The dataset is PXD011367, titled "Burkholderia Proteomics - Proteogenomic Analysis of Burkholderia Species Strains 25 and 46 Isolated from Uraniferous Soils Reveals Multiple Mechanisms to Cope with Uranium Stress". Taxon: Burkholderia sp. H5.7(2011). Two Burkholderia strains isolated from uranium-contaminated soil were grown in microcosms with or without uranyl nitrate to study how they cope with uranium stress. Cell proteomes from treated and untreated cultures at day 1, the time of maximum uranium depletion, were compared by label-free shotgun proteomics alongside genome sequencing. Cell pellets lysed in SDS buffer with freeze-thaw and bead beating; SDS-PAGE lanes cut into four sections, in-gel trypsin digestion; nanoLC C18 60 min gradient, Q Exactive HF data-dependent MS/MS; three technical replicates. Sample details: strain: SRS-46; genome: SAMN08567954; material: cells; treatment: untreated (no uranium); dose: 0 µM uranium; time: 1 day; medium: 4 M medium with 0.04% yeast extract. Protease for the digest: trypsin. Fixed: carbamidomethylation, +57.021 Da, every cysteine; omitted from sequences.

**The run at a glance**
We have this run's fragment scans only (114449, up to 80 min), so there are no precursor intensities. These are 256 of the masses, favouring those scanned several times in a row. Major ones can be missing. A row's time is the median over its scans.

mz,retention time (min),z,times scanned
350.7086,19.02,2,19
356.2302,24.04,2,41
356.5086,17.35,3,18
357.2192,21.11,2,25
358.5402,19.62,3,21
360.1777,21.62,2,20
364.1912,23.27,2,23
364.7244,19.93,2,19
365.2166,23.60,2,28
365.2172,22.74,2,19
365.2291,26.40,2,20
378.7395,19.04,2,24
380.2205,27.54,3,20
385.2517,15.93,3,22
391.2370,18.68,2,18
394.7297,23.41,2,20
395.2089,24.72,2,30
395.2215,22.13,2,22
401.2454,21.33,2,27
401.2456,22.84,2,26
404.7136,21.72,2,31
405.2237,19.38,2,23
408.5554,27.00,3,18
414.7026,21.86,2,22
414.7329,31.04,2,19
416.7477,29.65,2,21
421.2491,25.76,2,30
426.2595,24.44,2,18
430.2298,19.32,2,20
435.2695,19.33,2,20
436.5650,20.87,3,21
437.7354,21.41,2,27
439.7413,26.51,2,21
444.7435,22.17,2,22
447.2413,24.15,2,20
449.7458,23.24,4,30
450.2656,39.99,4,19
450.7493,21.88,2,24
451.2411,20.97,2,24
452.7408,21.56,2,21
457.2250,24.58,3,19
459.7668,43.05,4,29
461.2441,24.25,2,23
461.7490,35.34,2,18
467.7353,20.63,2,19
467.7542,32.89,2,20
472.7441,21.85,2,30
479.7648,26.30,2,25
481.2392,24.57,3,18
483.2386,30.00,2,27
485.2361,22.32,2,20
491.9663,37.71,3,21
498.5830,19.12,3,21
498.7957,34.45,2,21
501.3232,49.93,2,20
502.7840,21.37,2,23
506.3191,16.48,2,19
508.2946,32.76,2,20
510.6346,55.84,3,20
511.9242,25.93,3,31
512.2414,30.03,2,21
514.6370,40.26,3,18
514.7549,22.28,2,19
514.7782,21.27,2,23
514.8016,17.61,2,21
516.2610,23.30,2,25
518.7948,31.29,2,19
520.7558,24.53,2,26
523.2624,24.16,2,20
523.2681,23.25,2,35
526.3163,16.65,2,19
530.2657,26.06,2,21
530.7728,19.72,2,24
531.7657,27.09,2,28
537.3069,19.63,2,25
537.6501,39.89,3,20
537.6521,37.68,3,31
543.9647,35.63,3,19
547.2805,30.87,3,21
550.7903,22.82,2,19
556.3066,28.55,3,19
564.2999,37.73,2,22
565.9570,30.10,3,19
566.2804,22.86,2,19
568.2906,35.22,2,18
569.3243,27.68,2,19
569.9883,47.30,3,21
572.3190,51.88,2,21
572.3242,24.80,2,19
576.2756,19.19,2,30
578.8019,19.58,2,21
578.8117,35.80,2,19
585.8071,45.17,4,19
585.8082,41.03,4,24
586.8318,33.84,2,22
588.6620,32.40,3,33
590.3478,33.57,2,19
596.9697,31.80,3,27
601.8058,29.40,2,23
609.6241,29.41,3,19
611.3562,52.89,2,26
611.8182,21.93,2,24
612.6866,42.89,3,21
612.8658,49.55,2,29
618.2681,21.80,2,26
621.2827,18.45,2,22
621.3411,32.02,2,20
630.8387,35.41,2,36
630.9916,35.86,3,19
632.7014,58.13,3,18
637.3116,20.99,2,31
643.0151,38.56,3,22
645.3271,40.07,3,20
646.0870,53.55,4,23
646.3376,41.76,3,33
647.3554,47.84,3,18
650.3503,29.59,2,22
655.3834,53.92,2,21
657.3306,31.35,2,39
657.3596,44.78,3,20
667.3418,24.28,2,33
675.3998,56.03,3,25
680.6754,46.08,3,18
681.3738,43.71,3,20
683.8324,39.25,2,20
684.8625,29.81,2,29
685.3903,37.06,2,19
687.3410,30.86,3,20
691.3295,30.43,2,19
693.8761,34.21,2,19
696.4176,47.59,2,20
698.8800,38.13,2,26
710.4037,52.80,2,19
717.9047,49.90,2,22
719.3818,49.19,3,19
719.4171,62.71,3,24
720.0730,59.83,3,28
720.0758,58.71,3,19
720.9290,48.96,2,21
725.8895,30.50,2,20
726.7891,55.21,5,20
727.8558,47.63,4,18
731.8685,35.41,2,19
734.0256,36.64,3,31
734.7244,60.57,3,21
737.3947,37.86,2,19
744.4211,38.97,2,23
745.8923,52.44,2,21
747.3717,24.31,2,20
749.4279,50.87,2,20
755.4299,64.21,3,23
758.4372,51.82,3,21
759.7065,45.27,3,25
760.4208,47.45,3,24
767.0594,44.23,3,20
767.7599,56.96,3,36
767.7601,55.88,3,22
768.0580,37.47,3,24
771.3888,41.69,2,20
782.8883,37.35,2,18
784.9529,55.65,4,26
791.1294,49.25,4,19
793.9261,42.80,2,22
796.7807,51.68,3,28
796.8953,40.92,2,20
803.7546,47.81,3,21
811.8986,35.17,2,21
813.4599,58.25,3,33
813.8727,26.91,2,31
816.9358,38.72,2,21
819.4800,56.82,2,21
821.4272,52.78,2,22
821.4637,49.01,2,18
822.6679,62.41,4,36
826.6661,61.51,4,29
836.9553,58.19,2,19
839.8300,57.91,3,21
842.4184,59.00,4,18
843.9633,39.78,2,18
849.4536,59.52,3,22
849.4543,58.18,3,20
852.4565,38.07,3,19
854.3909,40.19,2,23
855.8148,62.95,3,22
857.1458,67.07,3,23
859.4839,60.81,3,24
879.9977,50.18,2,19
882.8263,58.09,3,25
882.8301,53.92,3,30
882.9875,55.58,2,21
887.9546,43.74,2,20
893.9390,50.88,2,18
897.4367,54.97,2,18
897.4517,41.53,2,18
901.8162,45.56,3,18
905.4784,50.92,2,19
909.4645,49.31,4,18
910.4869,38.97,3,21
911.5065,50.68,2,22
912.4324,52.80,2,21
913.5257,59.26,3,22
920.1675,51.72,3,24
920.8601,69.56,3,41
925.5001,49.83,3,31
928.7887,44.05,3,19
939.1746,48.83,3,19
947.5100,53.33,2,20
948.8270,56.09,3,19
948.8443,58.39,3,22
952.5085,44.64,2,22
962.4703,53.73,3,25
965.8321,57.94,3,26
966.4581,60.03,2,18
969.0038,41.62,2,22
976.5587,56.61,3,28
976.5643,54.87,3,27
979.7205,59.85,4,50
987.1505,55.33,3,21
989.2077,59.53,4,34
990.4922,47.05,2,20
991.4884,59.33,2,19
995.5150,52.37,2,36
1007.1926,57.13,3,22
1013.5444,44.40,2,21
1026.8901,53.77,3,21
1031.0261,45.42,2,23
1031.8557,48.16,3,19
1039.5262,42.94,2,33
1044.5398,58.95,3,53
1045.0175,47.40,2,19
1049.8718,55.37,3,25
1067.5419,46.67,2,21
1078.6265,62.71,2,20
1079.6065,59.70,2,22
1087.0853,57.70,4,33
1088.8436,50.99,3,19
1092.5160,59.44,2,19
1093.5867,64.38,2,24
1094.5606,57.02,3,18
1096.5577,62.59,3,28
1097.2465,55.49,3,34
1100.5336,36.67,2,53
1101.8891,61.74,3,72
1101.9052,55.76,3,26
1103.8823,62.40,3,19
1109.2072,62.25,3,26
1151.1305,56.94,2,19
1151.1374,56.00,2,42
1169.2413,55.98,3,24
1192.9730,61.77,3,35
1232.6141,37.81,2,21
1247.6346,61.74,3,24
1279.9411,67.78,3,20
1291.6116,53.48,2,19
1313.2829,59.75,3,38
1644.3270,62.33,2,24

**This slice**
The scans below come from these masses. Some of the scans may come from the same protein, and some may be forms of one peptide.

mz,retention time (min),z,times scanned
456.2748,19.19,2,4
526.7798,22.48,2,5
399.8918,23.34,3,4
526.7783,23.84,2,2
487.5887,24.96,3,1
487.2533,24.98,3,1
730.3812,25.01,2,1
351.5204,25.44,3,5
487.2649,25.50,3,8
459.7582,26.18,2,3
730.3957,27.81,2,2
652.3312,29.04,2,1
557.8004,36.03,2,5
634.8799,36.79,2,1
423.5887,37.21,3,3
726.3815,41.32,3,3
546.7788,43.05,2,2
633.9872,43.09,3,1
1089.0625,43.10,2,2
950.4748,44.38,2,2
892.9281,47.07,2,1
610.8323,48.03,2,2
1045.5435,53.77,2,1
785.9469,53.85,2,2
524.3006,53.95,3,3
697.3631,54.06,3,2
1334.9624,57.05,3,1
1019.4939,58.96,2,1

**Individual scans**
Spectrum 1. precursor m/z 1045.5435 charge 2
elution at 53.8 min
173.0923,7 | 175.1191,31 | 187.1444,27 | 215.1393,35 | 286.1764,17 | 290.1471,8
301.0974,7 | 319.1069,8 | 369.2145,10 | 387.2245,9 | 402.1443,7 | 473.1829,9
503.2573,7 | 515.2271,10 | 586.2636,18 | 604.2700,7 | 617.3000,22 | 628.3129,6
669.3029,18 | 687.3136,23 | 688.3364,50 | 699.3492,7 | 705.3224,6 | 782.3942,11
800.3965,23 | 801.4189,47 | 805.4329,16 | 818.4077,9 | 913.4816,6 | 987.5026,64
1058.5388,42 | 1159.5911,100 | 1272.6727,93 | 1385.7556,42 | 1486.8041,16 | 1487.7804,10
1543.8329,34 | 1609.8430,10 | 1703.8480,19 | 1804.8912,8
What each peak is: y1 = 175.1191, y2 = 290.1471, y4 = 503.2573, y5 = 617.3000, y6 = 688.3364, y7 = 801.4189, y8 = 987.5026, y9 = 1058.5388, y10 = 1159.5911, y11 = 1272.6727, y12 = 1385.7556, y13 = 1486.8041, y14 = 1543.8329, y15 = 1703.8480, y16 = 1804.8912, b2 = 215.1393, b3 = 286.1764, b4 = 387.2245, b7 = 705.3224, b8 = 818.4077, b4-18 = 369.2145, b6-18 = 586.2636, b7-18 = 687.3136, b8-18 = 800.3965, b9-18 = 913.4816, a2 = 187.1444, internal-AT = 173.0923, internal-TCG-18 = 301.0974, internal-TCG = 319.1069
Ranking: {"TLATCGTIITAWLANNVDR": "confident"}

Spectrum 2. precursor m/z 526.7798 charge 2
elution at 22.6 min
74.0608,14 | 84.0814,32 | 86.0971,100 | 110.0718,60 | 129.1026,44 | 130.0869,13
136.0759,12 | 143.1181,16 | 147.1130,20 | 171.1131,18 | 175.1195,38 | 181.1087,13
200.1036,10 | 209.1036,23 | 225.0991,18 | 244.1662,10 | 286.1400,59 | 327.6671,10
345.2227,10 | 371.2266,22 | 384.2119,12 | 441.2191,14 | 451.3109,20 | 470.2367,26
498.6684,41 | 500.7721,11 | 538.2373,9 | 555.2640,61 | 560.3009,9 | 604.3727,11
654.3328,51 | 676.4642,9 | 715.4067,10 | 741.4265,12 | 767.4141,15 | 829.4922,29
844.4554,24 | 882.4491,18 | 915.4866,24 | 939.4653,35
What each peak is: y1 = 175.1195, y3 = 441.2191, y4 = 555.2640, y5 = 654.3328, y5^2 = 327.6671, y6 = 767.4141, y6^2 = 384.2119, y7 = 882.4491, y8 = 939.4653, y8^2 = 470.2367, b2 = 171.1131, b3 = 286.1400, y4-17 = 538.2373, a2 = 143.1181, imm. L/I = 86.0971, imm. H = 110.0718
Ranking: {"LGDLVNHER": "confident"}

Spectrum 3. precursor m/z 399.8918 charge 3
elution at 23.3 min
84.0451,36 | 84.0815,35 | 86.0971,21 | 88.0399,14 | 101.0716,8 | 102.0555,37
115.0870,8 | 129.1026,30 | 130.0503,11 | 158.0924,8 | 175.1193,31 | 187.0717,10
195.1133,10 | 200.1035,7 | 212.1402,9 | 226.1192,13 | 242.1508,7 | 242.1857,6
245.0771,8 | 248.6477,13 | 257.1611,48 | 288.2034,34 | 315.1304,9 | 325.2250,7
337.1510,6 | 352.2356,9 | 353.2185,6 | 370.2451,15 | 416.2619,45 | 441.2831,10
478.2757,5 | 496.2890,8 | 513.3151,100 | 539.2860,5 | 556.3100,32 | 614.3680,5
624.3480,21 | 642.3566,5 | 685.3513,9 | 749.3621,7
What each peak is: y1 = 175.1193, y2 = 288.2034, y3 = 416.2619, y4 = 513.3151, y4^2 = 257.1611, y5 = 642.3566, b2 = 242.1857, b3 = 370.2451, b4 = 441.2831, b5 = 556.3100, b6 = 685.3513, y1-17 = 158.0924, y4-17 = 496.2890, y4-17^2 = 248.6477, y5-18 = 624.3480, b3-18 = 352.2356, b3-17 = 353.2185, b4-18^2 = 212.1402, b5-17 = 539.2860, internal-AD = 187.0717, internal-QA = 200.1035, internal-PQ = 226.1192, internal-IQ = 242.1508, internal-DE = 245.0771, internal-QAD = 315.1304, imm. E-18 = 84.0451, imm. K-17 = 84.0815, imm. L/I = 86.0971, imm. D = 88.0399, imm. Q = 101.0716, imm. E = 102.0555
Ranking: {"KIQADEPQLR": "confident"}

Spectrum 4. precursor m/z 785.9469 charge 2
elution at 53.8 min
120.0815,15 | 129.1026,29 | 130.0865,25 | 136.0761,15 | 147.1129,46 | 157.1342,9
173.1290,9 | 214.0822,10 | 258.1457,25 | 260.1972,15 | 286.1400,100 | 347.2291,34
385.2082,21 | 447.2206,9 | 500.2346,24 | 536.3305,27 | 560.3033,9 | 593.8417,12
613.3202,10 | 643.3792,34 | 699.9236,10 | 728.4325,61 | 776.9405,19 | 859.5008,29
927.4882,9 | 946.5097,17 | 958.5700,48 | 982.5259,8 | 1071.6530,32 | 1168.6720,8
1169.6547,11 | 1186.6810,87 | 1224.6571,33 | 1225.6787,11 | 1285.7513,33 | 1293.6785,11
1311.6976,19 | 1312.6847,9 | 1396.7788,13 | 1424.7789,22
What each peak is: y1 = 147.1129, y2 = 260.1972, y3 = 347.2291, y7 = 859.5008, y8 = 958.5700, y9 = 1071.6530, y9^2 = 536.3305, y10 = 1186.6810, y10^2 = 593.8417, y11 = 1285.7513, y11^2 = 643.3792, y12^2 = 699.9236, y13^2 = 728.4325, b3 = 286.1400, b4 = 385.2082, b5 = 500.2346, b6 = 613.3202, b9 = 982.5259, b11 = 1224.6571, b12 = 1311.6976, b13 = 1424.7789, y1-18 = 129.1026, y1-17 = 130.0865, y10-18 = 1168.6720, y10-17 = 1169.6547, b12-18 = 1293.6785, a3 = 258.1457, a13 = 1396.7788, precursor-18^2 = 776.9405
Ranking: {"DGLVDIVNRLESLK": "confident"}

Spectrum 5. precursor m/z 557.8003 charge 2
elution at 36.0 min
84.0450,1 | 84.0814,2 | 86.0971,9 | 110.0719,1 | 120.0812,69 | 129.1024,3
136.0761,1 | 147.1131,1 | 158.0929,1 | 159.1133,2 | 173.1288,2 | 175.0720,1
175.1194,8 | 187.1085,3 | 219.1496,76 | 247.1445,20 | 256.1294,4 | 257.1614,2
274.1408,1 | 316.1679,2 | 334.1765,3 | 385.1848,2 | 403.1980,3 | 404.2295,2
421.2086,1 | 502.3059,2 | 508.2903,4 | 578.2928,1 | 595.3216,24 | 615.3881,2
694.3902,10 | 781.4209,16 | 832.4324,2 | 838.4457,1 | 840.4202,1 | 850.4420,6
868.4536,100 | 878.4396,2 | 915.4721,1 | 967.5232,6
What each peak is: y1 = 175.1194, y4 = 508.2903, y5 = 595.3216, y6 = 694.3902, y7 = 781.4209, y8 = 868.4536, y9 = 967.5232, b2 = 247.1445, b3 = 334.1765, b4 = 421.2086, y1-17 = 158.0929, y2-17 = 257.1614, y3-17 = 404.2295, y5-17 = 578.2928, y8-18 = 850.4420, b3-18 = 316.1679, b4-18 = 403.1980, a2 = 219.1496, internal-VS-28 = 159.1133, internal-SS = 175.0720, internal-VS = 187.1085, internal-VSS-18 = 256.1294, internal-VSS = 274.1408, imm. F = 120.0812
Ranking: {"FVSSVSSFVR": "confident"}

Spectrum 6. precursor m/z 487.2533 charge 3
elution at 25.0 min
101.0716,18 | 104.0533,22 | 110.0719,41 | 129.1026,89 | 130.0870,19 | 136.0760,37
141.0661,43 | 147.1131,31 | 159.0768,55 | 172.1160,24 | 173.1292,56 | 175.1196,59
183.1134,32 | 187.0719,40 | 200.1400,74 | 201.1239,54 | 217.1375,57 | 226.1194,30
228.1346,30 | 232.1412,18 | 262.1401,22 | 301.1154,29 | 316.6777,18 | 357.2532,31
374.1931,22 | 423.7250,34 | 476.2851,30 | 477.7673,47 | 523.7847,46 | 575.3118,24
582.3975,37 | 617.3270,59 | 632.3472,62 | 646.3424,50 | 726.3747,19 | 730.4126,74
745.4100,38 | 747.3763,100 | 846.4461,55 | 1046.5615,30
What each peak is: y1 = 175.1196, y6 = 632.3472, y6^2 = 316.6777, y7 = 747.3763, y7^2 = 374.1931, y8 = 846.4461, y8^2 = 423.7250, y10 = 1046.5615, y10^2 = 523.7847, b2 = 187.0719, b3 = 301.1154, a2 = 159.0768, imm. Q = 101.0716
Ranking: {"GENISLVDGGSQKR": "confident"}

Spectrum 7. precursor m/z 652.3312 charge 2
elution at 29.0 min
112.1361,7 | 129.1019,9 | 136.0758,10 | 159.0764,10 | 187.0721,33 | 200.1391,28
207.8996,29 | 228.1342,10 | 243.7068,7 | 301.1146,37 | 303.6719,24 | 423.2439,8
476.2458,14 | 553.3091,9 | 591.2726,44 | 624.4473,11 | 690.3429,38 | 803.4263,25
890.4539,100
Relative to scan 6, the neutral mass is about 156.09 Da lighter. Recurring here: scan 6's b2 and b3. Shifted by that mass: scan 6's y6 to 476.2458 (y5 here), y7 to 591.2726 (y6 here), y8 to 690.3429 (y7 here), y10 to 890.4539 (y9 here).
What each peak is: y5 = 476.2458, y6 = 591.2726, y7 = 690.3429, y8 = 803.4263, y9 = 890.4539, b2 = 187.0721, b3 = 301.1146, y1-18 = 129.1019, a2 = 159.0764, internal-NI-28 = 200.1391, internal-NI = 228.1342
Ranking: {"GENISLVDGGSQK": "confident"}

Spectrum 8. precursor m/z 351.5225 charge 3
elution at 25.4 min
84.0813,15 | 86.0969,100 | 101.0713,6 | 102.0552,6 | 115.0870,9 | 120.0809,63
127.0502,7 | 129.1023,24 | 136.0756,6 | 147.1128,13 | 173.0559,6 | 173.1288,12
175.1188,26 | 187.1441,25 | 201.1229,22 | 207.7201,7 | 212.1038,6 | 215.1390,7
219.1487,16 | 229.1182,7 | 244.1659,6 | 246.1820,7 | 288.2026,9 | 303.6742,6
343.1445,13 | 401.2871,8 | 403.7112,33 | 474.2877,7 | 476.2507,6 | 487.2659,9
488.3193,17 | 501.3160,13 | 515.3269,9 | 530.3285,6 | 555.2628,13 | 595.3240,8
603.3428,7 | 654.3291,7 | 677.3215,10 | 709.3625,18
Same neutral mass as scan 2, in a different charge state, but 3 min later. Recurring here: scan 2's y1, y4 and y5.
What each peak is: y1 = 175.1188, y4 = 555.2628, y5 = 654.3291, imm. L/I = 86.0969, imm. E = 102.0552
Ranking: {"LGDLVNHER": "fairly confident"}

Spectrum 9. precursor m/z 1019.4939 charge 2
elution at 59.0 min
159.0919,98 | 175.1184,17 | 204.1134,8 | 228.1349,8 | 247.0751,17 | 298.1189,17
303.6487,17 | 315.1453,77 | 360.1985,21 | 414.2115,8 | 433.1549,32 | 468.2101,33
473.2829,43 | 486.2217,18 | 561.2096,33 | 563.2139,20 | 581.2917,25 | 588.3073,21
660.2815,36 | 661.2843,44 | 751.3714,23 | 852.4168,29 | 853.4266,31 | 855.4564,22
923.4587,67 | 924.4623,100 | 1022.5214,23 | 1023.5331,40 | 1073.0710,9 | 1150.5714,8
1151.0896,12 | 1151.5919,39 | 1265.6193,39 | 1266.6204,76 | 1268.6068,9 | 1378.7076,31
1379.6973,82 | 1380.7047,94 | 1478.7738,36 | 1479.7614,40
What each peak is: y1 = 175.1184, y4 = 360.1985, y5 = 473.2829, y6 = 588.3073, y7 = 751.3714, y8 = 852.4168, y9 = 923.4587, y10 = 1022.5214, y11 = 1150.5714, y12 = 1265.6193, y13 = 1378.7076, b2 = 247.0751, b3 = 433.1549, b4 = 561.2096, b5 = 660.2815, internal-LGG = 228.1349, internal-WQV = 414.2115, imm. W = 159.0919, y8 iso1 = 853.4266
Ranking: {"DMWQVIDQVATYDLGGAR": "confident"}

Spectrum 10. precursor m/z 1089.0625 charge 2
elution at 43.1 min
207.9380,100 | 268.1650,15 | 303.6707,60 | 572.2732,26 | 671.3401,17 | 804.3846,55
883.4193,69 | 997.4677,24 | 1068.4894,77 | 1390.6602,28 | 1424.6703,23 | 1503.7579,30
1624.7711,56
What each peak is: y5 = 572.2732, y6 = 671.3401, y8 = 883.4193, y9 = 997.4677, y10 = 1068.4894, y13 = 1424.6703, y15 = 1624.7711, y15-17^2 = 804.3846, internal-GPL = 268.1650
Ranking: {"ATGPLLSIDQIANPDVSSNHK": "fairly confident"}

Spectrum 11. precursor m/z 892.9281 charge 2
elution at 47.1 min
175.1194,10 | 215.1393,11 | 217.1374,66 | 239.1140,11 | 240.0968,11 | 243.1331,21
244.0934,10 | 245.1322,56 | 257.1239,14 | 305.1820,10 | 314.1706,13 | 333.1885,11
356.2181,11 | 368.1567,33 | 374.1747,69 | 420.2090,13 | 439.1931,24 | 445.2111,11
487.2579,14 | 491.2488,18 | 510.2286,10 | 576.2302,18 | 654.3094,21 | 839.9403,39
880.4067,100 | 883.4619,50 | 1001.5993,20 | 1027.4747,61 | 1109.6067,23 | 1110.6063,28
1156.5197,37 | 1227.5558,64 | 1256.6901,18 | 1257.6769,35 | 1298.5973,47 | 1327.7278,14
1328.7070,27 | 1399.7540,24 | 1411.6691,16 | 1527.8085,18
What each peak is: y3 = 305.1820, y4 = 420.2090, y5 = 491.2488, y6 = 654.3094, y8 = 880.4067, y9 = 1027.4747, y10 = 1156.5197, y11 = 1227.5558, y12 = 1298.5973, y13 = 1411.6691, b2 = 245.1322, b3 = 374.1747, b4 = 487.2579, a2 = 217.1374, internal-LE-28 = 215.1393, internal-LE = 243.1331, internal-ELA = 314.1706, internal-LEL = 356.2181, internal-AEFP = 445.2111, internal-PEYAD = 576.2302
Ranking: {"MLELAAEFPEYADSAK": "confident"}

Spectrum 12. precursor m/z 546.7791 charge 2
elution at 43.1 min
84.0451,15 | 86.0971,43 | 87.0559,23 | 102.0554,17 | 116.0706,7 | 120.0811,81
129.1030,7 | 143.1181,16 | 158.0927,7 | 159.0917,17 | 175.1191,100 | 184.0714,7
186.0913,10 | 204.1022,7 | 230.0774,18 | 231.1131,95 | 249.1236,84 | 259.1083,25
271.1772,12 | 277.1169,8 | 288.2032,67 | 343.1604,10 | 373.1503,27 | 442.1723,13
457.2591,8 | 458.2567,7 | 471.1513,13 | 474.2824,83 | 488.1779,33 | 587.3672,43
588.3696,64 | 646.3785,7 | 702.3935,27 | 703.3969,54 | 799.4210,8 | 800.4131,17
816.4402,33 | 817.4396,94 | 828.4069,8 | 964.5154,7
What each peak is: y1 = 175.1191, y2 = 288.2032, y3 = 474.2824, y4 = 587.3672, y5 = 702.3935, y6 = 816.4402, b2 = 277.1169, y1-17 = 158.0927, y2-17 = 271.1772, y3-17 = 457.2591, b2-18 = 259.1083, b3-18 = 373.1503, b4-18 = 488.1779, a1 = 102.0554, a2 = 249.1236, internal-ND = 230.0774, internal-NDL = 343.1604, imm. E-18 = 84.0451, imm. L/I = 86.0971, imm. N = 87.0559, imm. F = 120.0811, imm. W = 159.0917
Ranking: {"EFNDLWIR": "confident"}

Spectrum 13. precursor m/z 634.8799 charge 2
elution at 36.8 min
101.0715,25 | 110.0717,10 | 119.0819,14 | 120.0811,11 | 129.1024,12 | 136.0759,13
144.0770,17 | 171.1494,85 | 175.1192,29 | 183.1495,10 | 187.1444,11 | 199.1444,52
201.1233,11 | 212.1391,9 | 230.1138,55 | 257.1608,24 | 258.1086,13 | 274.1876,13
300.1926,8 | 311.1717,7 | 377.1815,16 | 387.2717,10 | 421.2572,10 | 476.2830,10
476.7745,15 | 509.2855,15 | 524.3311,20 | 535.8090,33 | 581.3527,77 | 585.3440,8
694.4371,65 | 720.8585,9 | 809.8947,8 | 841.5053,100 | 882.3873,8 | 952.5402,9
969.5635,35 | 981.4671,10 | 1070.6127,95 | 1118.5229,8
What each peak is: y1 = 175.1192, y2 = 274.1876, y3 = 387.2717, y4 = 524.3311, y5 = 581.3527, y6 = 694.4371, y7 = 841.5053, y7^2 = 421.2572, y8 = 969.5635, y9 = 1070.6127, y9^2 = 535.8090, y10^2 = 585.3440, b2 = 199.1444, b3 = 300.1926, y2-17 = 257.1608, y8-17 = 952.5402, y8-17^2 = 476.7745, a2 = 171.1494, internal-VT = 201.1233, internal-TQ = 230.1138, internal-TQF = 377.1815, imm. Q = 101.0715, imm. H = 110.0717, imm. F = 120.0811
Ranking: {"VVTQFLGHIVR": "confident"}

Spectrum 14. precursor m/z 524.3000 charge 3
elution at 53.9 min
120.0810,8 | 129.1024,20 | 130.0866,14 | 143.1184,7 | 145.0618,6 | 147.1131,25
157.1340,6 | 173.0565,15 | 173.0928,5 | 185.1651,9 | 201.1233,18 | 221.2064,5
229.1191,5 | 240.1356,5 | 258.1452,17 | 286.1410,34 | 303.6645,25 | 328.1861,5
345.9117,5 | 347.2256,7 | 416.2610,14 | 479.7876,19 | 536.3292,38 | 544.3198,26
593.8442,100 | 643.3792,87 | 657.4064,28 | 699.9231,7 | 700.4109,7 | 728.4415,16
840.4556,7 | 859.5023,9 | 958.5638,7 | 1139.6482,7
Same neutral mass as scan 4, at another charge and at about the same time. Shared peaks include that scan's y3, y7, y8, y9^2, y10^2, y11^2, y12^2 and y13^2.
What each peak is: y1 = 147.1131, y3 = 347.2256, y7 = 859.5023, y8 = 958.5638, y8^2 = 479.7876, y9^2 = 536.3292, y10^2 = 593.8442, y11^2 = 643.3792, y12^2 = 699.9231, y13^2 = 728.4415, b2 = 173.0565, b3 = 286.1410, y1-18 = 129.1024, y1-17 = 130.0866, a2 = 145.0618, a3 = 258.1452, internal-SL = 201.1233, internal-DI = 229.1191, internal-LVD = 328.1861
Ranking: {"DGLVDIVNRLESLK": "confident"}

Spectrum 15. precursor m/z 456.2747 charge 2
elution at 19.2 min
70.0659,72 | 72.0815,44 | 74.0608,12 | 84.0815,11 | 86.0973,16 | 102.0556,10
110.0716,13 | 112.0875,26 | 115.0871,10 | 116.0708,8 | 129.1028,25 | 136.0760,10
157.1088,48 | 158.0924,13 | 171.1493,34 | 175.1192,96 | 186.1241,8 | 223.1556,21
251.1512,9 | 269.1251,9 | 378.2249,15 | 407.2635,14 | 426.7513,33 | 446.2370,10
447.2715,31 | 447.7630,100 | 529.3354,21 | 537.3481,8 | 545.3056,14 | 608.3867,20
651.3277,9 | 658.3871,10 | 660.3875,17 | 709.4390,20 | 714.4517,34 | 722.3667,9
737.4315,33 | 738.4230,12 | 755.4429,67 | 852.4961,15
What each peak is: y1 = 175.1192, y4 = 446.2370, y5 = 545.3056, y6 = 658.3871, y7 = 755.4429, y7^2 = 378.2249, b5 = 537.3481, b6 = 608.3867, b7 = 737.4315, y1-18 = 157.1088, y1-17 = 158.0924, y7-17 = 738.4230, a7 = 709.4390, precursor-18^2 = 447.2715, precursor-17^2 = 447.7630, imm. P = 70.0659, imm. V = 72.0815, imm. L/I = 86.0973, imm. E = 102.0556, imm. R-17 = 112.0875
Ranking: {"RPLVAAER": "confident"}

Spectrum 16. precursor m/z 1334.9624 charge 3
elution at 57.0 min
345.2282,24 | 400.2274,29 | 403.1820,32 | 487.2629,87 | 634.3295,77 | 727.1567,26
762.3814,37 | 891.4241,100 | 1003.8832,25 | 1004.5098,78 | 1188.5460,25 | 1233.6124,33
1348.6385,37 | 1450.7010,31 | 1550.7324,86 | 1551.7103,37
What each peak is: y3 = 400.2274, y4 = 487.2629, y5 = 634.3295, y6 = 762.3814, y7 = 891.4241, y8 = 1004.5098, y10 = 1233.6124, y11 = 1348.6385, y13 = 1550.7324, b4 = 403.1820
Ranking: {"STVDPTDYDLVNACELWLADTATTDTQIEQFSQPR isolated at M+2": "fairly confident", "STVDPTDYDLVN[+0.9840]ACELWLADTATTDTQIEQFSQPR isolated at M+1": "doubtful"}
A deamidated peptide is hard to tell from a heavier isotope of the unmodified one.

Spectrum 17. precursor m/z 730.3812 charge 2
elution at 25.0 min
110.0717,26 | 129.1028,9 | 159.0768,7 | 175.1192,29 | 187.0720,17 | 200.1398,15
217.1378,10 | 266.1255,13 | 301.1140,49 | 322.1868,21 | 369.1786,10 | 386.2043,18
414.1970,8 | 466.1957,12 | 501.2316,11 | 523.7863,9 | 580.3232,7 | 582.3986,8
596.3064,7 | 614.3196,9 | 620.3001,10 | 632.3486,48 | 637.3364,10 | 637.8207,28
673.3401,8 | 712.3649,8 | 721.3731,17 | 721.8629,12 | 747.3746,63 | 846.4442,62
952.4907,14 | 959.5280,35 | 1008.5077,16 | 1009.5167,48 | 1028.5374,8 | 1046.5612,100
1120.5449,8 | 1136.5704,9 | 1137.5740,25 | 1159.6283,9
The same neutral mass as scan 6, at another charge and at about the same time. Recurring here: scan 6's b2, b3, y1, y6, y7, y8, y10 and y10^2.
What each peak is: y1 = 175.1192, y6 = 632.3486, y7 = 747.3746, y8 = 846.4442, y9 = 959.5280, y10 = 1046.5612, y10^2 = 523.7863, y11 = 1159.6283, y11^2 = 580.3232, b2 = 187.0720, b3 = 301.1140, b4 = 414.1970, b5 = 501.2316, b6 = 614.3196, y10-18 = 1028.5374, b6-18 = 596.3064, a2 = 159.0768, a4 = 386.2043, precursor-18^2 = 721.3731, precursor-17^2 = 721.8629
Ranking: {"GENISLVDGGSQKR": "confident"}

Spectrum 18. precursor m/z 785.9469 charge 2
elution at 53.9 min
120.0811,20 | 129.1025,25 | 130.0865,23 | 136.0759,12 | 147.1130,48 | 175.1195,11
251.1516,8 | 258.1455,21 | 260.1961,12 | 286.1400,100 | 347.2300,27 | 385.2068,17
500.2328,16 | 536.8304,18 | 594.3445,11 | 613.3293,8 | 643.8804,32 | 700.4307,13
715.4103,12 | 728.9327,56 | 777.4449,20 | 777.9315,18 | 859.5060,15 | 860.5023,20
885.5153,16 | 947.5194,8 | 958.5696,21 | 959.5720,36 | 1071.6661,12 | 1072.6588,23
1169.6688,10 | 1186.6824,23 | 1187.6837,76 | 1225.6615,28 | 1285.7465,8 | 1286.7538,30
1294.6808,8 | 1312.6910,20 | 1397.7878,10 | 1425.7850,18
The same precursor as scan 4 and at about the same time. Recurring here: that scan's y1, y2, y3, y7, y8, y9, y10 and y11.
What each peak is: y1 = 147.1130, y2 = 260.1961, y3 = 347.2300, y7 = 859.5060, y8 = 958.5696, y9 = 1071.6661, y10 = 1186.6824, y11 = 1285.7465, b3 = 286.1400, b4 = 385.2068, b5 = 500.2328, b6 = 613.3293, y1-18 = 129.1025, y1-17 = 130.0865, y10-17 = 1169.6688, b12-17 = 1294.6808, a3 = 258.1455, precursor-17^2 = 777.4449
Ranking: {"DGLVDIVNRLESLK": "confident"}

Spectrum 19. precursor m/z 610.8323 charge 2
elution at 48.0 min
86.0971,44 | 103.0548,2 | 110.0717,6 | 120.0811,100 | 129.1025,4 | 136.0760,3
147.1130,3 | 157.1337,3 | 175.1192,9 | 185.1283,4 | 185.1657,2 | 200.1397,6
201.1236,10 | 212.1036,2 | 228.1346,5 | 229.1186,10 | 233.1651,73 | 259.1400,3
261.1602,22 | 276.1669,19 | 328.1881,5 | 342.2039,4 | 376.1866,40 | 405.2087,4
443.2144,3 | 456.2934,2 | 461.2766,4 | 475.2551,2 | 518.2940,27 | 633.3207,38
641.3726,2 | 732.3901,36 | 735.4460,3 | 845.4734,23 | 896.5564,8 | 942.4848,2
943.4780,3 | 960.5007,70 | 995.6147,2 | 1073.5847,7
What each peak is: y1 = 175.1192, y2 = 276.1669, y3 = 405.2087, y4 = 518.2940, y5 = 633.3207, y6 = 732.3901, y7 = 845.4734, y8 = 960.5007, y9 = 1073.5847, b2 = 261.1602, b3 = 376.1866, y2-17 = 259.1400, y8-18 = 942.4848, y8-17 = 943.4780, a2 = 233.1651, internal-LD-28 = 201.1236, internal-LD = 229.1186, internal-DLV = 328.1881, internal-LDL = 342.2039, internal-DLVD = 443.2144, imm. L/I = 86.0971, imm. F = 120.0811
Ranking: {"FLDLVDLETR": "confident"}

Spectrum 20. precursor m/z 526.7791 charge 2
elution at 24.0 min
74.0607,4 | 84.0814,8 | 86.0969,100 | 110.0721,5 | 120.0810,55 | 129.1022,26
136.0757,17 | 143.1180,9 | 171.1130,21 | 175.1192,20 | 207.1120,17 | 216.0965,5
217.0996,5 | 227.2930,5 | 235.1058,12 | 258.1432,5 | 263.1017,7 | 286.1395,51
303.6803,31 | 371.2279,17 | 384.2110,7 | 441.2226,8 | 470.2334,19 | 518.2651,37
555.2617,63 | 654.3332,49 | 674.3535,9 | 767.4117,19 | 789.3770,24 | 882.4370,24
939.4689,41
Same precursor as scan 2. The peaks in common include that scan's y3, y4, y5, y6, y6^2, y7, y8 and y8^2.
What each peak is: y1 = 175.1192, y3 = 441.2226, y4 = 555.2617, y5 = 654.3332, y6 = 767.4117, y6^2 = 384.2110, y7 = 882.4370, y8 = 939.4689, y8^2 = 470.2334, b2 = 171.1130, b3 = 286.1395, a2 = 143.1180, a3 = 258.1432, precursor-17^2 = 518.2651, imm. L/I = 86.0969, imm. H = 110.0721
Ranking: {"LGDLVNHER": "confident"}

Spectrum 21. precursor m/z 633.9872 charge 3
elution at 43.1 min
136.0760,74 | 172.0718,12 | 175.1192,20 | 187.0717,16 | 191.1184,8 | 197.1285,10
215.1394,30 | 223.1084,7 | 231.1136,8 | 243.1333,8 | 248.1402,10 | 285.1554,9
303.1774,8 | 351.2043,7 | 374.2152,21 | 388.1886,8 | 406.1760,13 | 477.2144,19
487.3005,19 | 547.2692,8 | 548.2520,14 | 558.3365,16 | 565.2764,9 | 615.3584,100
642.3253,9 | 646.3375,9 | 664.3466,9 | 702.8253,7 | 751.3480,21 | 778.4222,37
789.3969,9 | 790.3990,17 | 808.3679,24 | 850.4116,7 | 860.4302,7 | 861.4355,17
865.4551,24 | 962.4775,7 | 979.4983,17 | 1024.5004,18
What each peak is: y1 = 175.1192, y2 = 303.1774, y3 = 374.2152, y4 = 487.3005, y5 = 558.3365, y6 = 615.3584, y7 = 778.4222, y8 = 865.4551, y9 = 979.4983, b5 = 565.2764, b6 = 664.3466, b8 = 850.4116, y9-17 = 962.4775, b3-17 = 406.1760, b4-17 = 477.2144, b5-18 = 547.2692, b5-17 = 548.2520, b6-18 = 646.3375, a2 = 248.1402, internal-GE = 187.0717, imm. Y = 136.0760
Ranking: {"QFFAAVGEANSYGALAQR": "confident"}

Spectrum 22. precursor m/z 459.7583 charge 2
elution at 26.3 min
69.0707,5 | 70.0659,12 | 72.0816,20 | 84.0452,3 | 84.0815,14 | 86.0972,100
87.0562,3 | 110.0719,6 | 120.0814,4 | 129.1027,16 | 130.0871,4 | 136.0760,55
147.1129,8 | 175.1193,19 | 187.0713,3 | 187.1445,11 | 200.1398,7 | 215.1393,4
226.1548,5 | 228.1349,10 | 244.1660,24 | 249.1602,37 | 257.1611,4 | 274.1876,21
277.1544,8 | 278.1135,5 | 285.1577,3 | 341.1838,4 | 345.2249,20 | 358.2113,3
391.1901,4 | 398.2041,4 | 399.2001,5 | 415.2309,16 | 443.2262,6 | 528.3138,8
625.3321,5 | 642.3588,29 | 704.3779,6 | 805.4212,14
What each peak is: y1 = 147.1129, y2 = 244.1660, y3 = 358.2113, y4 = 415.2309, y5 = 528.3138, y6 = 642.3588, y7 = 805.4212, b2 = 277.1544, y1-18 = 129.1027, y1-17 = 130.0871, y2-18 = 226.1548, y3-17 = 341.1838, y4-17 = 398.2041, y6-17 = 625.3321, a2 = 249.1602, internal-NI-28 = 200.1398, internal-NI = 228.1349, internal-YN = 278.1135, internal-NIG = 285.1577, internal-NIGN = 399.2001, imm. P = 70.0659, imm. K-17 = 84.0815, imm. L/I = 86.0972, imm. N = 87.0562, imm. Y = 136.0760
Ranking: {"IYNIGNPK": "confident"}

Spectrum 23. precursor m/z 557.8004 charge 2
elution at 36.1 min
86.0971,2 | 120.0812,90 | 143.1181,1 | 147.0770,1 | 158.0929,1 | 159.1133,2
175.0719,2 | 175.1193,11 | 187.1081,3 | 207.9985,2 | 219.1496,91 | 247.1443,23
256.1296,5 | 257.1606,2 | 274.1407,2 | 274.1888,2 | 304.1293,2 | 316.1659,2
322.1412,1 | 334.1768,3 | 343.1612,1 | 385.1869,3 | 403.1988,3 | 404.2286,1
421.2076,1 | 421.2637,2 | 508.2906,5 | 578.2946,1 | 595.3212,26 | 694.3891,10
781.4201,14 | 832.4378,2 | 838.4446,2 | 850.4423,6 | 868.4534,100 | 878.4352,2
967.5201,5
Same precursor as scan 5 and at about the same time. Recurring here: scan 5's b4, y1, y4, y5, y6, y7, y8 and y9.
What each peak is: y1 = 175.1193, y2 = 274.1888, y4 = 508.2906, y5 = 595.3212, y6 = 694.3891, y7 = 781.4201, y8 = 868.4534, y9 = 967.5201, b2 = 247.1443, b3 = 334.1768, b4 = 421.2076, y1-17 = 158.0929, y2-17 = 257.1606, y3-17 = 404.2286, y5-17 = 578.2946, y8-18 = 850.4423, b3-18 = 316.1659, b4-18 = 403.1988, a2 = 219.1496, internal-SS-28 = 147.0770, internal-VS-28 = 159.1133, internal-SS = 175.0719, internal-VS = 187.1081, internal-VSS-18 = 256.1296, internal-VSS = 274.1407, internal-SSF-18 = 304.1293, internal-SSF = 322.1412, imm. F = 120.0812
Ranking: {"FVSSVSSFVR": "confident"}

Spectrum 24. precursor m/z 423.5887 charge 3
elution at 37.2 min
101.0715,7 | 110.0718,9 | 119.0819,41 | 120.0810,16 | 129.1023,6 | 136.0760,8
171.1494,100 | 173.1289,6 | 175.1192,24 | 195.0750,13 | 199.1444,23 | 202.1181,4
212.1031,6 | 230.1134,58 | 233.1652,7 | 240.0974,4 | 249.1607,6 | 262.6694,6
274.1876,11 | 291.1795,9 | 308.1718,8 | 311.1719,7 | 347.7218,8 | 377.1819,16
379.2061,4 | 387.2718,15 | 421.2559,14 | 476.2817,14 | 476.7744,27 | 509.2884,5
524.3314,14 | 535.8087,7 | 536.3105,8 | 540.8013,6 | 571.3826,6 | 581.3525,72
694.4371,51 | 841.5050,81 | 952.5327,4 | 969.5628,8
Same neutral mass as scan 13, at another charge and at about the same time. Recurring here: scan 13's y3, y4, y5, y6, y7, y7^2, y8 and y9^2.
What each peak is: y1 = 175.1192, y2 = 274.1876, y3 = 387.2718, y4 = 524.3314, y4^2 = 262.6694, y5 = 581.3525, y5^2 = 291.1795, y6 = 694.4371, y6^2 = 347.7218, y7 = 841.5050, y7^2 = 421.2559, y8 = 969.5628, y9^2 = 535.8087, b2 = 199.1444, y8-17 = 952.5327, y8-17^2 = 476.7744, a2 = 171.1494, internal-TQ-28 = 202.1181, internal-TQ-18 = 212.1031, internal-TQ = 230.1134, internal-LGH = 308.1718, internal-TQF = 377.1819, imm. Q = 101.0715, imm. H = 110.0718, imm. F = 120.0810, y9^2 iso1 = 536.3105
Ranking: {"VVTQFLGHIVR": "confident"}

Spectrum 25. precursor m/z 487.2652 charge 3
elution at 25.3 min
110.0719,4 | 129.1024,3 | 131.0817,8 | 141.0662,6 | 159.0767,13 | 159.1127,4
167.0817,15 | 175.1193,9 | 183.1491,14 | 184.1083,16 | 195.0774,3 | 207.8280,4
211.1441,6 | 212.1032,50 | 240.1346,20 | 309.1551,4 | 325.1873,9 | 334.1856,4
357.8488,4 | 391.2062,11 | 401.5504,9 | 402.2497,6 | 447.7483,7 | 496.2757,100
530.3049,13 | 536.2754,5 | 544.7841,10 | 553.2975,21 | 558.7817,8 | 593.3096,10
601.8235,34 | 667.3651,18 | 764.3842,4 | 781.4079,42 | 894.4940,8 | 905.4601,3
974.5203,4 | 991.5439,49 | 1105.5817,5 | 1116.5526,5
What each peak is: y1 = 175.1193, y3 = 402.2497, y4 = 530.3049, y5 = 667.3651, y5^2 = 334.1856, y6 = 781.4079, y6^2 = 391.2062, y7 = 894.4940, y7^2 = 447.7483, y8 = 991.5439, y8^2 = 496.2757, y9 = 1105.5817, y9^2 = 553.2975, y10^2 = 601.8235, y10^3 = 401.5504, b2 = 159.0767, y6-17 = 764.3842, y8-17 = 974.5203, y9-17^2 = 544.7841, y10-17^2 = 593.3096, b2-18 = 141.0662, b3-18 = 240.1346, a2 = 131.0817, internal-PI-28 = 183.1491, internal-PN-28 = 184.1083, internal-PI = 211.1441, internal-PN = 212.1032, internal-PNP = 309.1551, internal-NPI = 325.1873, imm. H = 110.0719
Ranking: {"ASVPNPINHQQVR": "confident"}

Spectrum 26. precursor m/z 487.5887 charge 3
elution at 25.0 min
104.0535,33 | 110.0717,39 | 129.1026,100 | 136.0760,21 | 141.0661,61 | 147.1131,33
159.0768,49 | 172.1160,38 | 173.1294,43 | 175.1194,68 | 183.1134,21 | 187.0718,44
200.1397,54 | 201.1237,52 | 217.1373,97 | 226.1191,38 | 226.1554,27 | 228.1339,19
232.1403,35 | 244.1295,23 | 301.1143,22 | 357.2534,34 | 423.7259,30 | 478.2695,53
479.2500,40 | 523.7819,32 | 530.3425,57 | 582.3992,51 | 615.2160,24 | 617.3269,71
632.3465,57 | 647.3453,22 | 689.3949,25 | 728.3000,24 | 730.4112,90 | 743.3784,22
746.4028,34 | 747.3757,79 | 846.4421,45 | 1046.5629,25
What each peak is: y1 = 175.1194, y6 = 632.3465, y7 = 747.3757, y8 = 846.4421, y8^2 = 423.7259, y10 = 1046.5629, y10^2 = 523.7819, b2 = 187.0718, b3 = 301.1143, a2 = 159.0768
Ranking: {"GENISLVDGGSQKR isolated at M+1": "confident"}

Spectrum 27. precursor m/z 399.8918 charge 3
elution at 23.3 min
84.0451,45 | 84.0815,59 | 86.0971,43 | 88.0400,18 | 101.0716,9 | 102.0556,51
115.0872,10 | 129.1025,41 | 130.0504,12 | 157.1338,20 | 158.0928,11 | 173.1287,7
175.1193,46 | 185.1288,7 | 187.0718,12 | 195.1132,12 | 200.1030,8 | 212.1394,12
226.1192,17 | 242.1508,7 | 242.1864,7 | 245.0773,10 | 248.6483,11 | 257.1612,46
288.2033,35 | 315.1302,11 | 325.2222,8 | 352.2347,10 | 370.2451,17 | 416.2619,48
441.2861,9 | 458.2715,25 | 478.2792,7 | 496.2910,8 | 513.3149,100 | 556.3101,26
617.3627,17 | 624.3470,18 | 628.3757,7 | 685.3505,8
The same precursor as scan 3 and at about the same time. Shared peaks include that scan's b4, b5, b6, y1, y2, y3, y4 and y4^2.
What each peak is: y1 = 175.1193, y2 = 288.2033, y3 = 416.2619, y4 = 513.3149, y4^2 = 257.1612, b2 = 242.1864, b3 = 370.2451, b4 = 441.2861, b5 = 556.3101, b6 = 685.3505, y1-17 = 158.0928, y4-17 = 496.2910, y4-17^2 = 248.6483, y5-18 = 624.3470, b3-18 = 352.2347, b4-18^2 = 212.1394, internal-AD = 187.0718, internal-QA = 200.1030, internal-PQ = 226.1192, internal-IQ = 242.1508, internal-DE = 245.0773, internal-QAD = 315.1302, imm. E-18 = 84.0451, imm. K-17 = 84.0815, imm. L/I = 86.0971, imm. D = 88.0400, imm. Q = 101.0716, imm. E = 102.0556
Ranking: {"KIQADEPQLR": "confident"}

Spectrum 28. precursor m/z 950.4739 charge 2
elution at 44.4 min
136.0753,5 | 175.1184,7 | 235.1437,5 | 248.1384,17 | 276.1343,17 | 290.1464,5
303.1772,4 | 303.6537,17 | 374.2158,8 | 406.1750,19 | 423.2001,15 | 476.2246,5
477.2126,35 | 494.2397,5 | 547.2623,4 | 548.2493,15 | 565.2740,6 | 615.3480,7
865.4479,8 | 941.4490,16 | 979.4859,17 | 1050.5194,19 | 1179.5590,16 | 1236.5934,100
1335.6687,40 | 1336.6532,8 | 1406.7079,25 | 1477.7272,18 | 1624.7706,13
The same neutral mass as scan 21, in a different charge state. Recurring here: scan 21's b5, y1, y2, y3, y6, y8 and y9.
What each peak is: y1 = 175.1184, y2 = 303.1772, y3 = 374.2158, y6 = 615.3480, y8 = 865.4479, y9 = 979.4859, y10 = 1050.5194, y11 = 1179.5590, y12 = 1236.5934, y13 = 1335.6687, y14 = 1406.7079, y15 = 1477.7272, b2 = 276.1343, b3 = 423.2001, b4 = 494.2397, b5 = 565.2740, b3-17 = 406.1750, b4-18 = 476.2246, b4-17 = 477.2126, b5-18 = 547.2623, b5-17 = 548.2493, a2 = 248.1384, precursor-18^2 = 941.4490, internal-FAA = 290.1464, imm. Y = 136.0753
Ranking: {"QFFAAVGEANSYGALAQR": "confident"}

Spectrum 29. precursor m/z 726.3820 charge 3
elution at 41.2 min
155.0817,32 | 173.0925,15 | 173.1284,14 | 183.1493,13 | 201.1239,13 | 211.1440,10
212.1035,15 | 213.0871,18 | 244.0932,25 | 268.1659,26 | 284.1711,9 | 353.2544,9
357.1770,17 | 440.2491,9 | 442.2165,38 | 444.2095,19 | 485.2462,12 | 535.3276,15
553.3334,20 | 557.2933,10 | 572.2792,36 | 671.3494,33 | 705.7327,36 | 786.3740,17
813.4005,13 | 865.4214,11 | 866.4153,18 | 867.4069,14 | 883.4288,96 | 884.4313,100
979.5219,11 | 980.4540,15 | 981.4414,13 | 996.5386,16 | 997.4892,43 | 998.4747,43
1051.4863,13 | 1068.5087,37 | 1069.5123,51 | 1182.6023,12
Same neutral mass as scan 10, in a different charge state, but 2 min earlier. The peaks in common include that scan's y5, y6, y8 and y10.
What each peak is: y2 = 284.1711, y4 = 485.2462, y5 = 572.2792, y6 = 671.3494, y7 = 786.3740, y8 = 883.4288, y8^2 = 442.2165, y10 = 1068.5087, b2 = 173.0925, b5 = 440.2491, b6 = 553.3334, b10 = 996.5386, y8-18 = 865.4214, y9-17 = 980.4540, y10-17 = 1051.4863, b2-18 = 155.0817, b3-18 = 212.1035, b6-18 = 535.3276, b10-17 = 979.5219, internal-LS-28 = 173.1284, internal-PL-28 = 183.1493, internal-LS = 201.1239, internal-PL = 211.1440, internal-PD = 213.0871, internal-DQ = 244.0932, internal-GPL = 268.1659, internal-IDQ = 357.1770, internal-SIDQ = 444.2095, y8 iso1 = 884.4313
Ranking: {"ATGPLLSIDQIANPDVSSNHK": "confident"}

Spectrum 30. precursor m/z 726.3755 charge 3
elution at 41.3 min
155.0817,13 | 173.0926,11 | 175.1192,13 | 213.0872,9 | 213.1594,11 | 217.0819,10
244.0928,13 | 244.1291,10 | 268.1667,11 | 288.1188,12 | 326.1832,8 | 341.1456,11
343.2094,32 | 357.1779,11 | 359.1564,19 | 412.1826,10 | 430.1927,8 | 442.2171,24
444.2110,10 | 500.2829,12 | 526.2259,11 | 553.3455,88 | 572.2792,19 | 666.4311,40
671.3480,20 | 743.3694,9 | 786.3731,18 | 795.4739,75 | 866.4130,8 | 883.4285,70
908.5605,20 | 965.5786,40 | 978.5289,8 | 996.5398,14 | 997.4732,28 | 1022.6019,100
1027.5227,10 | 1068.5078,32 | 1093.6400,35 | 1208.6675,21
Same neutral mass as scan 10, at another charge, but 2 min earlier. Shared peaks include scan 10's y5, y6, y8, y9 and y10.
What each peak is: y5 = 572.2792, y6 = 671.3480, y7 = 786.3731, y8 = 883.4285, y8^2 = 442.2171, y9 = 997.4732, y10 = 1068.5078, b2 = 173.0926, b10 = 996.5398, b2-18 = 155.0817, b10-18 = 978.5289, internal-GPL = 268.1667, internal-IDQ = 357.1779, internal-SIDQ = 444.2110
Ranking: {"ATGPLLSIDQIANPDVSSNHK": "fairly confident"}
Apparently also in the isolation window: AATDAGGIELPLPAR, charge 2, m/z 726.40; its peaks: y1 = 175.1192, b3 = 244.1291, y3 = 343.2094, b4 = 359.1564, b5 = 430.1927, y5 = 553.3455, y6 = 666.4311, y7 = 795.4739, y8 = 908.5605, y9 = 965.5786, y10 = 1022.6019, y11 = 1093.6400, y12 = 1208.6675

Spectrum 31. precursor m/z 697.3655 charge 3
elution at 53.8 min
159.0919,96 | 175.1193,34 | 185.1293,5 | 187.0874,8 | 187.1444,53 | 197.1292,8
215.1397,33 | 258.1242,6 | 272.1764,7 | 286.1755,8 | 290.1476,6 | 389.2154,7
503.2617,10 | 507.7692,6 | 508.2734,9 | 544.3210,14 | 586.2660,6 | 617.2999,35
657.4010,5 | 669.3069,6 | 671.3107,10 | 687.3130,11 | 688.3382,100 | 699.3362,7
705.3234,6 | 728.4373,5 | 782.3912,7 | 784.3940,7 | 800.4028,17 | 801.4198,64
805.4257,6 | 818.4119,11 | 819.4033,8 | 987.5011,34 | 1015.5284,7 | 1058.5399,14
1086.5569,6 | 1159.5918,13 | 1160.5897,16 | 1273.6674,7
Same neutral mass as scan 1, at another charge and at about the same time. Shared peaks include that scan's y2, y4, y5, y6, y7, y8, y9 and y10.
What each peak is: y1 = 175.1193, y2 = 290.1476, y3 = 389.2154, y4 = 503.2617, y5 = 617.2999, y6 = 688.3382, y7 = 801.4198, y8 = 987.5011, y9 = 1058.5399, y10 = 1159.5918, b2 = 215.1397, b3 = 286.1755, b7 = 705.3234, b8 = 818.4119, y6-17 = 671.3107, y7-17 = 784.3940, b2-18 = 197.1292, b6-18 = 586.2660, b7-18 = 687.3130, b8-18 = 800.4028, a2 = 187.1444, internal-LA = 185.1293, internal-AW = 258.1242, imm. W = 159.0919, y10 iso1 = 1160.5897
Ranking: {"TLATCGTIITAWLANNVDR": "confident"}

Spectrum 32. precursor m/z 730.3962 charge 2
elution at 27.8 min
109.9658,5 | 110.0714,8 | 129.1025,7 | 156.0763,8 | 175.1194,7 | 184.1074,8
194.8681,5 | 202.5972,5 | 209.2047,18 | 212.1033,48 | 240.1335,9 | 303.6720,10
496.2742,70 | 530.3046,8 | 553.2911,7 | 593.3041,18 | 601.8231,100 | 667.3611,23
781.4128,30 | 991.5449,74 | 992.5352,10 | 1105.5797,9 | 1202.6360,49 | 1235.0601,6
The same neutral mass as scan 25, in a different charge state, but 2 min later. Shared peaks include scan 25's y4, y5, y6, y8, y8^2, y9, y9^2 and y10^2.
What each peak is: y1 = 175.1194, y4 = 530.3046, y5 = 667.3611, y6 = 781.4128, y8 = 991.5449, y8^2 = 496.2742, y9 = 1105.5797, y9^2 = 553.2911, y10 = 1202.6360, y10^2 = 601.8231, y10-17^2 = 593.3041, b3-18 = 240.1335, internal-PN-28 = 184.1074, internal-PN = 212.1033, imm. H = 110.0714
Ranking: {"ASVPNPINHQQVR": "confident"}

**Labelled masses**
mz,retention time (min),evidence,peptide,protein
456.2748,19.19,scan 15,RPLVAAER,Uncharacterized protein (A0A2S8IQJ2)
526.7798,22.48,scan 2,LGDLVNHER,NAD-dependent epimerase/dehydratase domain-containing protein (A0A106Q6R9)
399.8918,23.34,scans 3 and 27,KIQADEPQLR,Uncharacterized protein (A0A2S8IQJ2)
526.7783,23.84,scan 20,LGDLVNHER,NAD-dependent epimerase/dehydratase domain-containing protein (A0A106Q6R9)
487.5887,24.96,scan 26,GENISLVDGGSQKR isolated at M+1,NAD-dependent epimerase/dehydratase domain-containing protein (A0A106Q6R9)
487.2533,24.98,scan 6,GENISLVDGGSQKR,NAD-dependent epimerase/dehydratase domain-containing protein (A0A106Q6R9)
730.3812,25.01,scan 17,GENISLVDGGSQKR,NAD-dependent epimerase/dehydratase domain-containing protein (A0A106Q6R9)
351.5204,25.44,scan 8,LGDLVNHER,NAD-dependent epimerase/dehydratase domain-containing protein (A0A106Q6R9)
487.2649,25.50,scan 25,ASVPNPINHQQVR,Uncharacterized protein (A0A2S8IQJ2)
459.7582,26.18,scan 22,IYNIGNPK,NAD-dependent epimerase/dehydratase domain-containing protein (A0A106Q6R9)
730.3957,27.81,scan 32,ASVPNPINHQQVR,Uncharacterized protein (A0A2S8IQJ2)
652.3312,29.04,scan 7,GENISLVDGGSQK,NAD-dependent epimerase/dehydratase domain-containing protein (A0A106Q6R9)
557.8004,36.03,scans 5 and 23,FVSSVSSFVR,Uncharacterized protein (A0A2S8IQJ2)
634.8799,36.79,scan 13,VVTQFLGHIVR,NAD-dependent epimerase/dehydratase domain-containing protein (A0A106Q6R9)
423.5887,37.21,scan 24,VVTQFLGHIVR,NAD-dependent epimerase/dehydratase domain-containing protein (A0A106Q6R9)
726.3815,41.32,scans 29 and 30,ATGPLLSIDQIANPDVSSNHK,Uncharacterized protein (A0A2S8IQJ2)
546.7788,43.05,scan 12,EFNDLWIR,Uncharacterized protein (A0A2S8IQJ2)
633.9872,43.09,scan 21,QFFAAVGEANSYGALAQR,Uncharacterized protein (A0A2S8IQJ2)
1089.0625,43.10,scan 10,ATGPLLSIDQIANPDVSSNHK,Uncharacterized protein (A0A2S8IQJ2)
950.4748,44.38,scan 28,QFFAAVGEANSYGALAQR,Uncharacterized protein (A0A2S8IQJ2)
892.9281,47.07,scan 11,MLELAAEFPEYADSAK,NAD-dependent epimerase/dehydratase domain-containing protein (A0A106Q6R9)
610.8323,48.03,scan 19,FLDLVDLETR,Uncharacterized protein (A0A2S8IQJ2)
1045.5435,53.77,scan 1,TLATCGTIITAWLANNVDR,Uncharacterized protein (A0A2S8IQJ2)
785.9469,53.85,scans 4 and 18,DGLVDIVNRLESLK,Uncharacterized protein (A0A2S8IQJ2)
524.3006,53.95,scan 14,DGLVDIVNRLESLK,Uncharacterized protein (A0A2S8IQJ2)
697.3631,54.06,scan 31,TLATCGTIITAWLANNVDR,Uncharacterized protein (A0A2S8IQJ2)
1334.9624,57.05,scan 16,STVDPTDYDLVNACELWLADTATTDTQIEQFSQPR isolated at M+2,Uncharacterized protein (A0A2S8IQJ2)
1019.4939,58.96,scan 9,DMWQVIDQVATYDLGGAR,Uncharacterized protein (A0A2S8IQJ2)

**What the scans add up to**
- Scans 1, 3, 4, 5, 9, 10, 12, 14, 15, 16, 18, 19, 21, 23, 25, 27, 28, 29, 30, 31 and 32: 12 peptides of Uncharacterized protein (C5615_17885, A0A2S8IQJ2, Burkholderia cepacia). These scans cover residues 10-19, 22-43, 164-181, 219-228, 352-369, 379-391, 440-457, 464-482 and 486-541 of its 599 residues.
- Scans 2, 6, 7, 8, 11, 13, 17, 20, 22, 24 and 26: 6 peptides of NAD-dependent epimerase/dehydratase domain-containing protein (WL29_29090, A0A106Q6R9, Burkholderia ubonensis). These scans cover residues 41-49, 198-222, 249-256 and 268-283 of its 351 residues.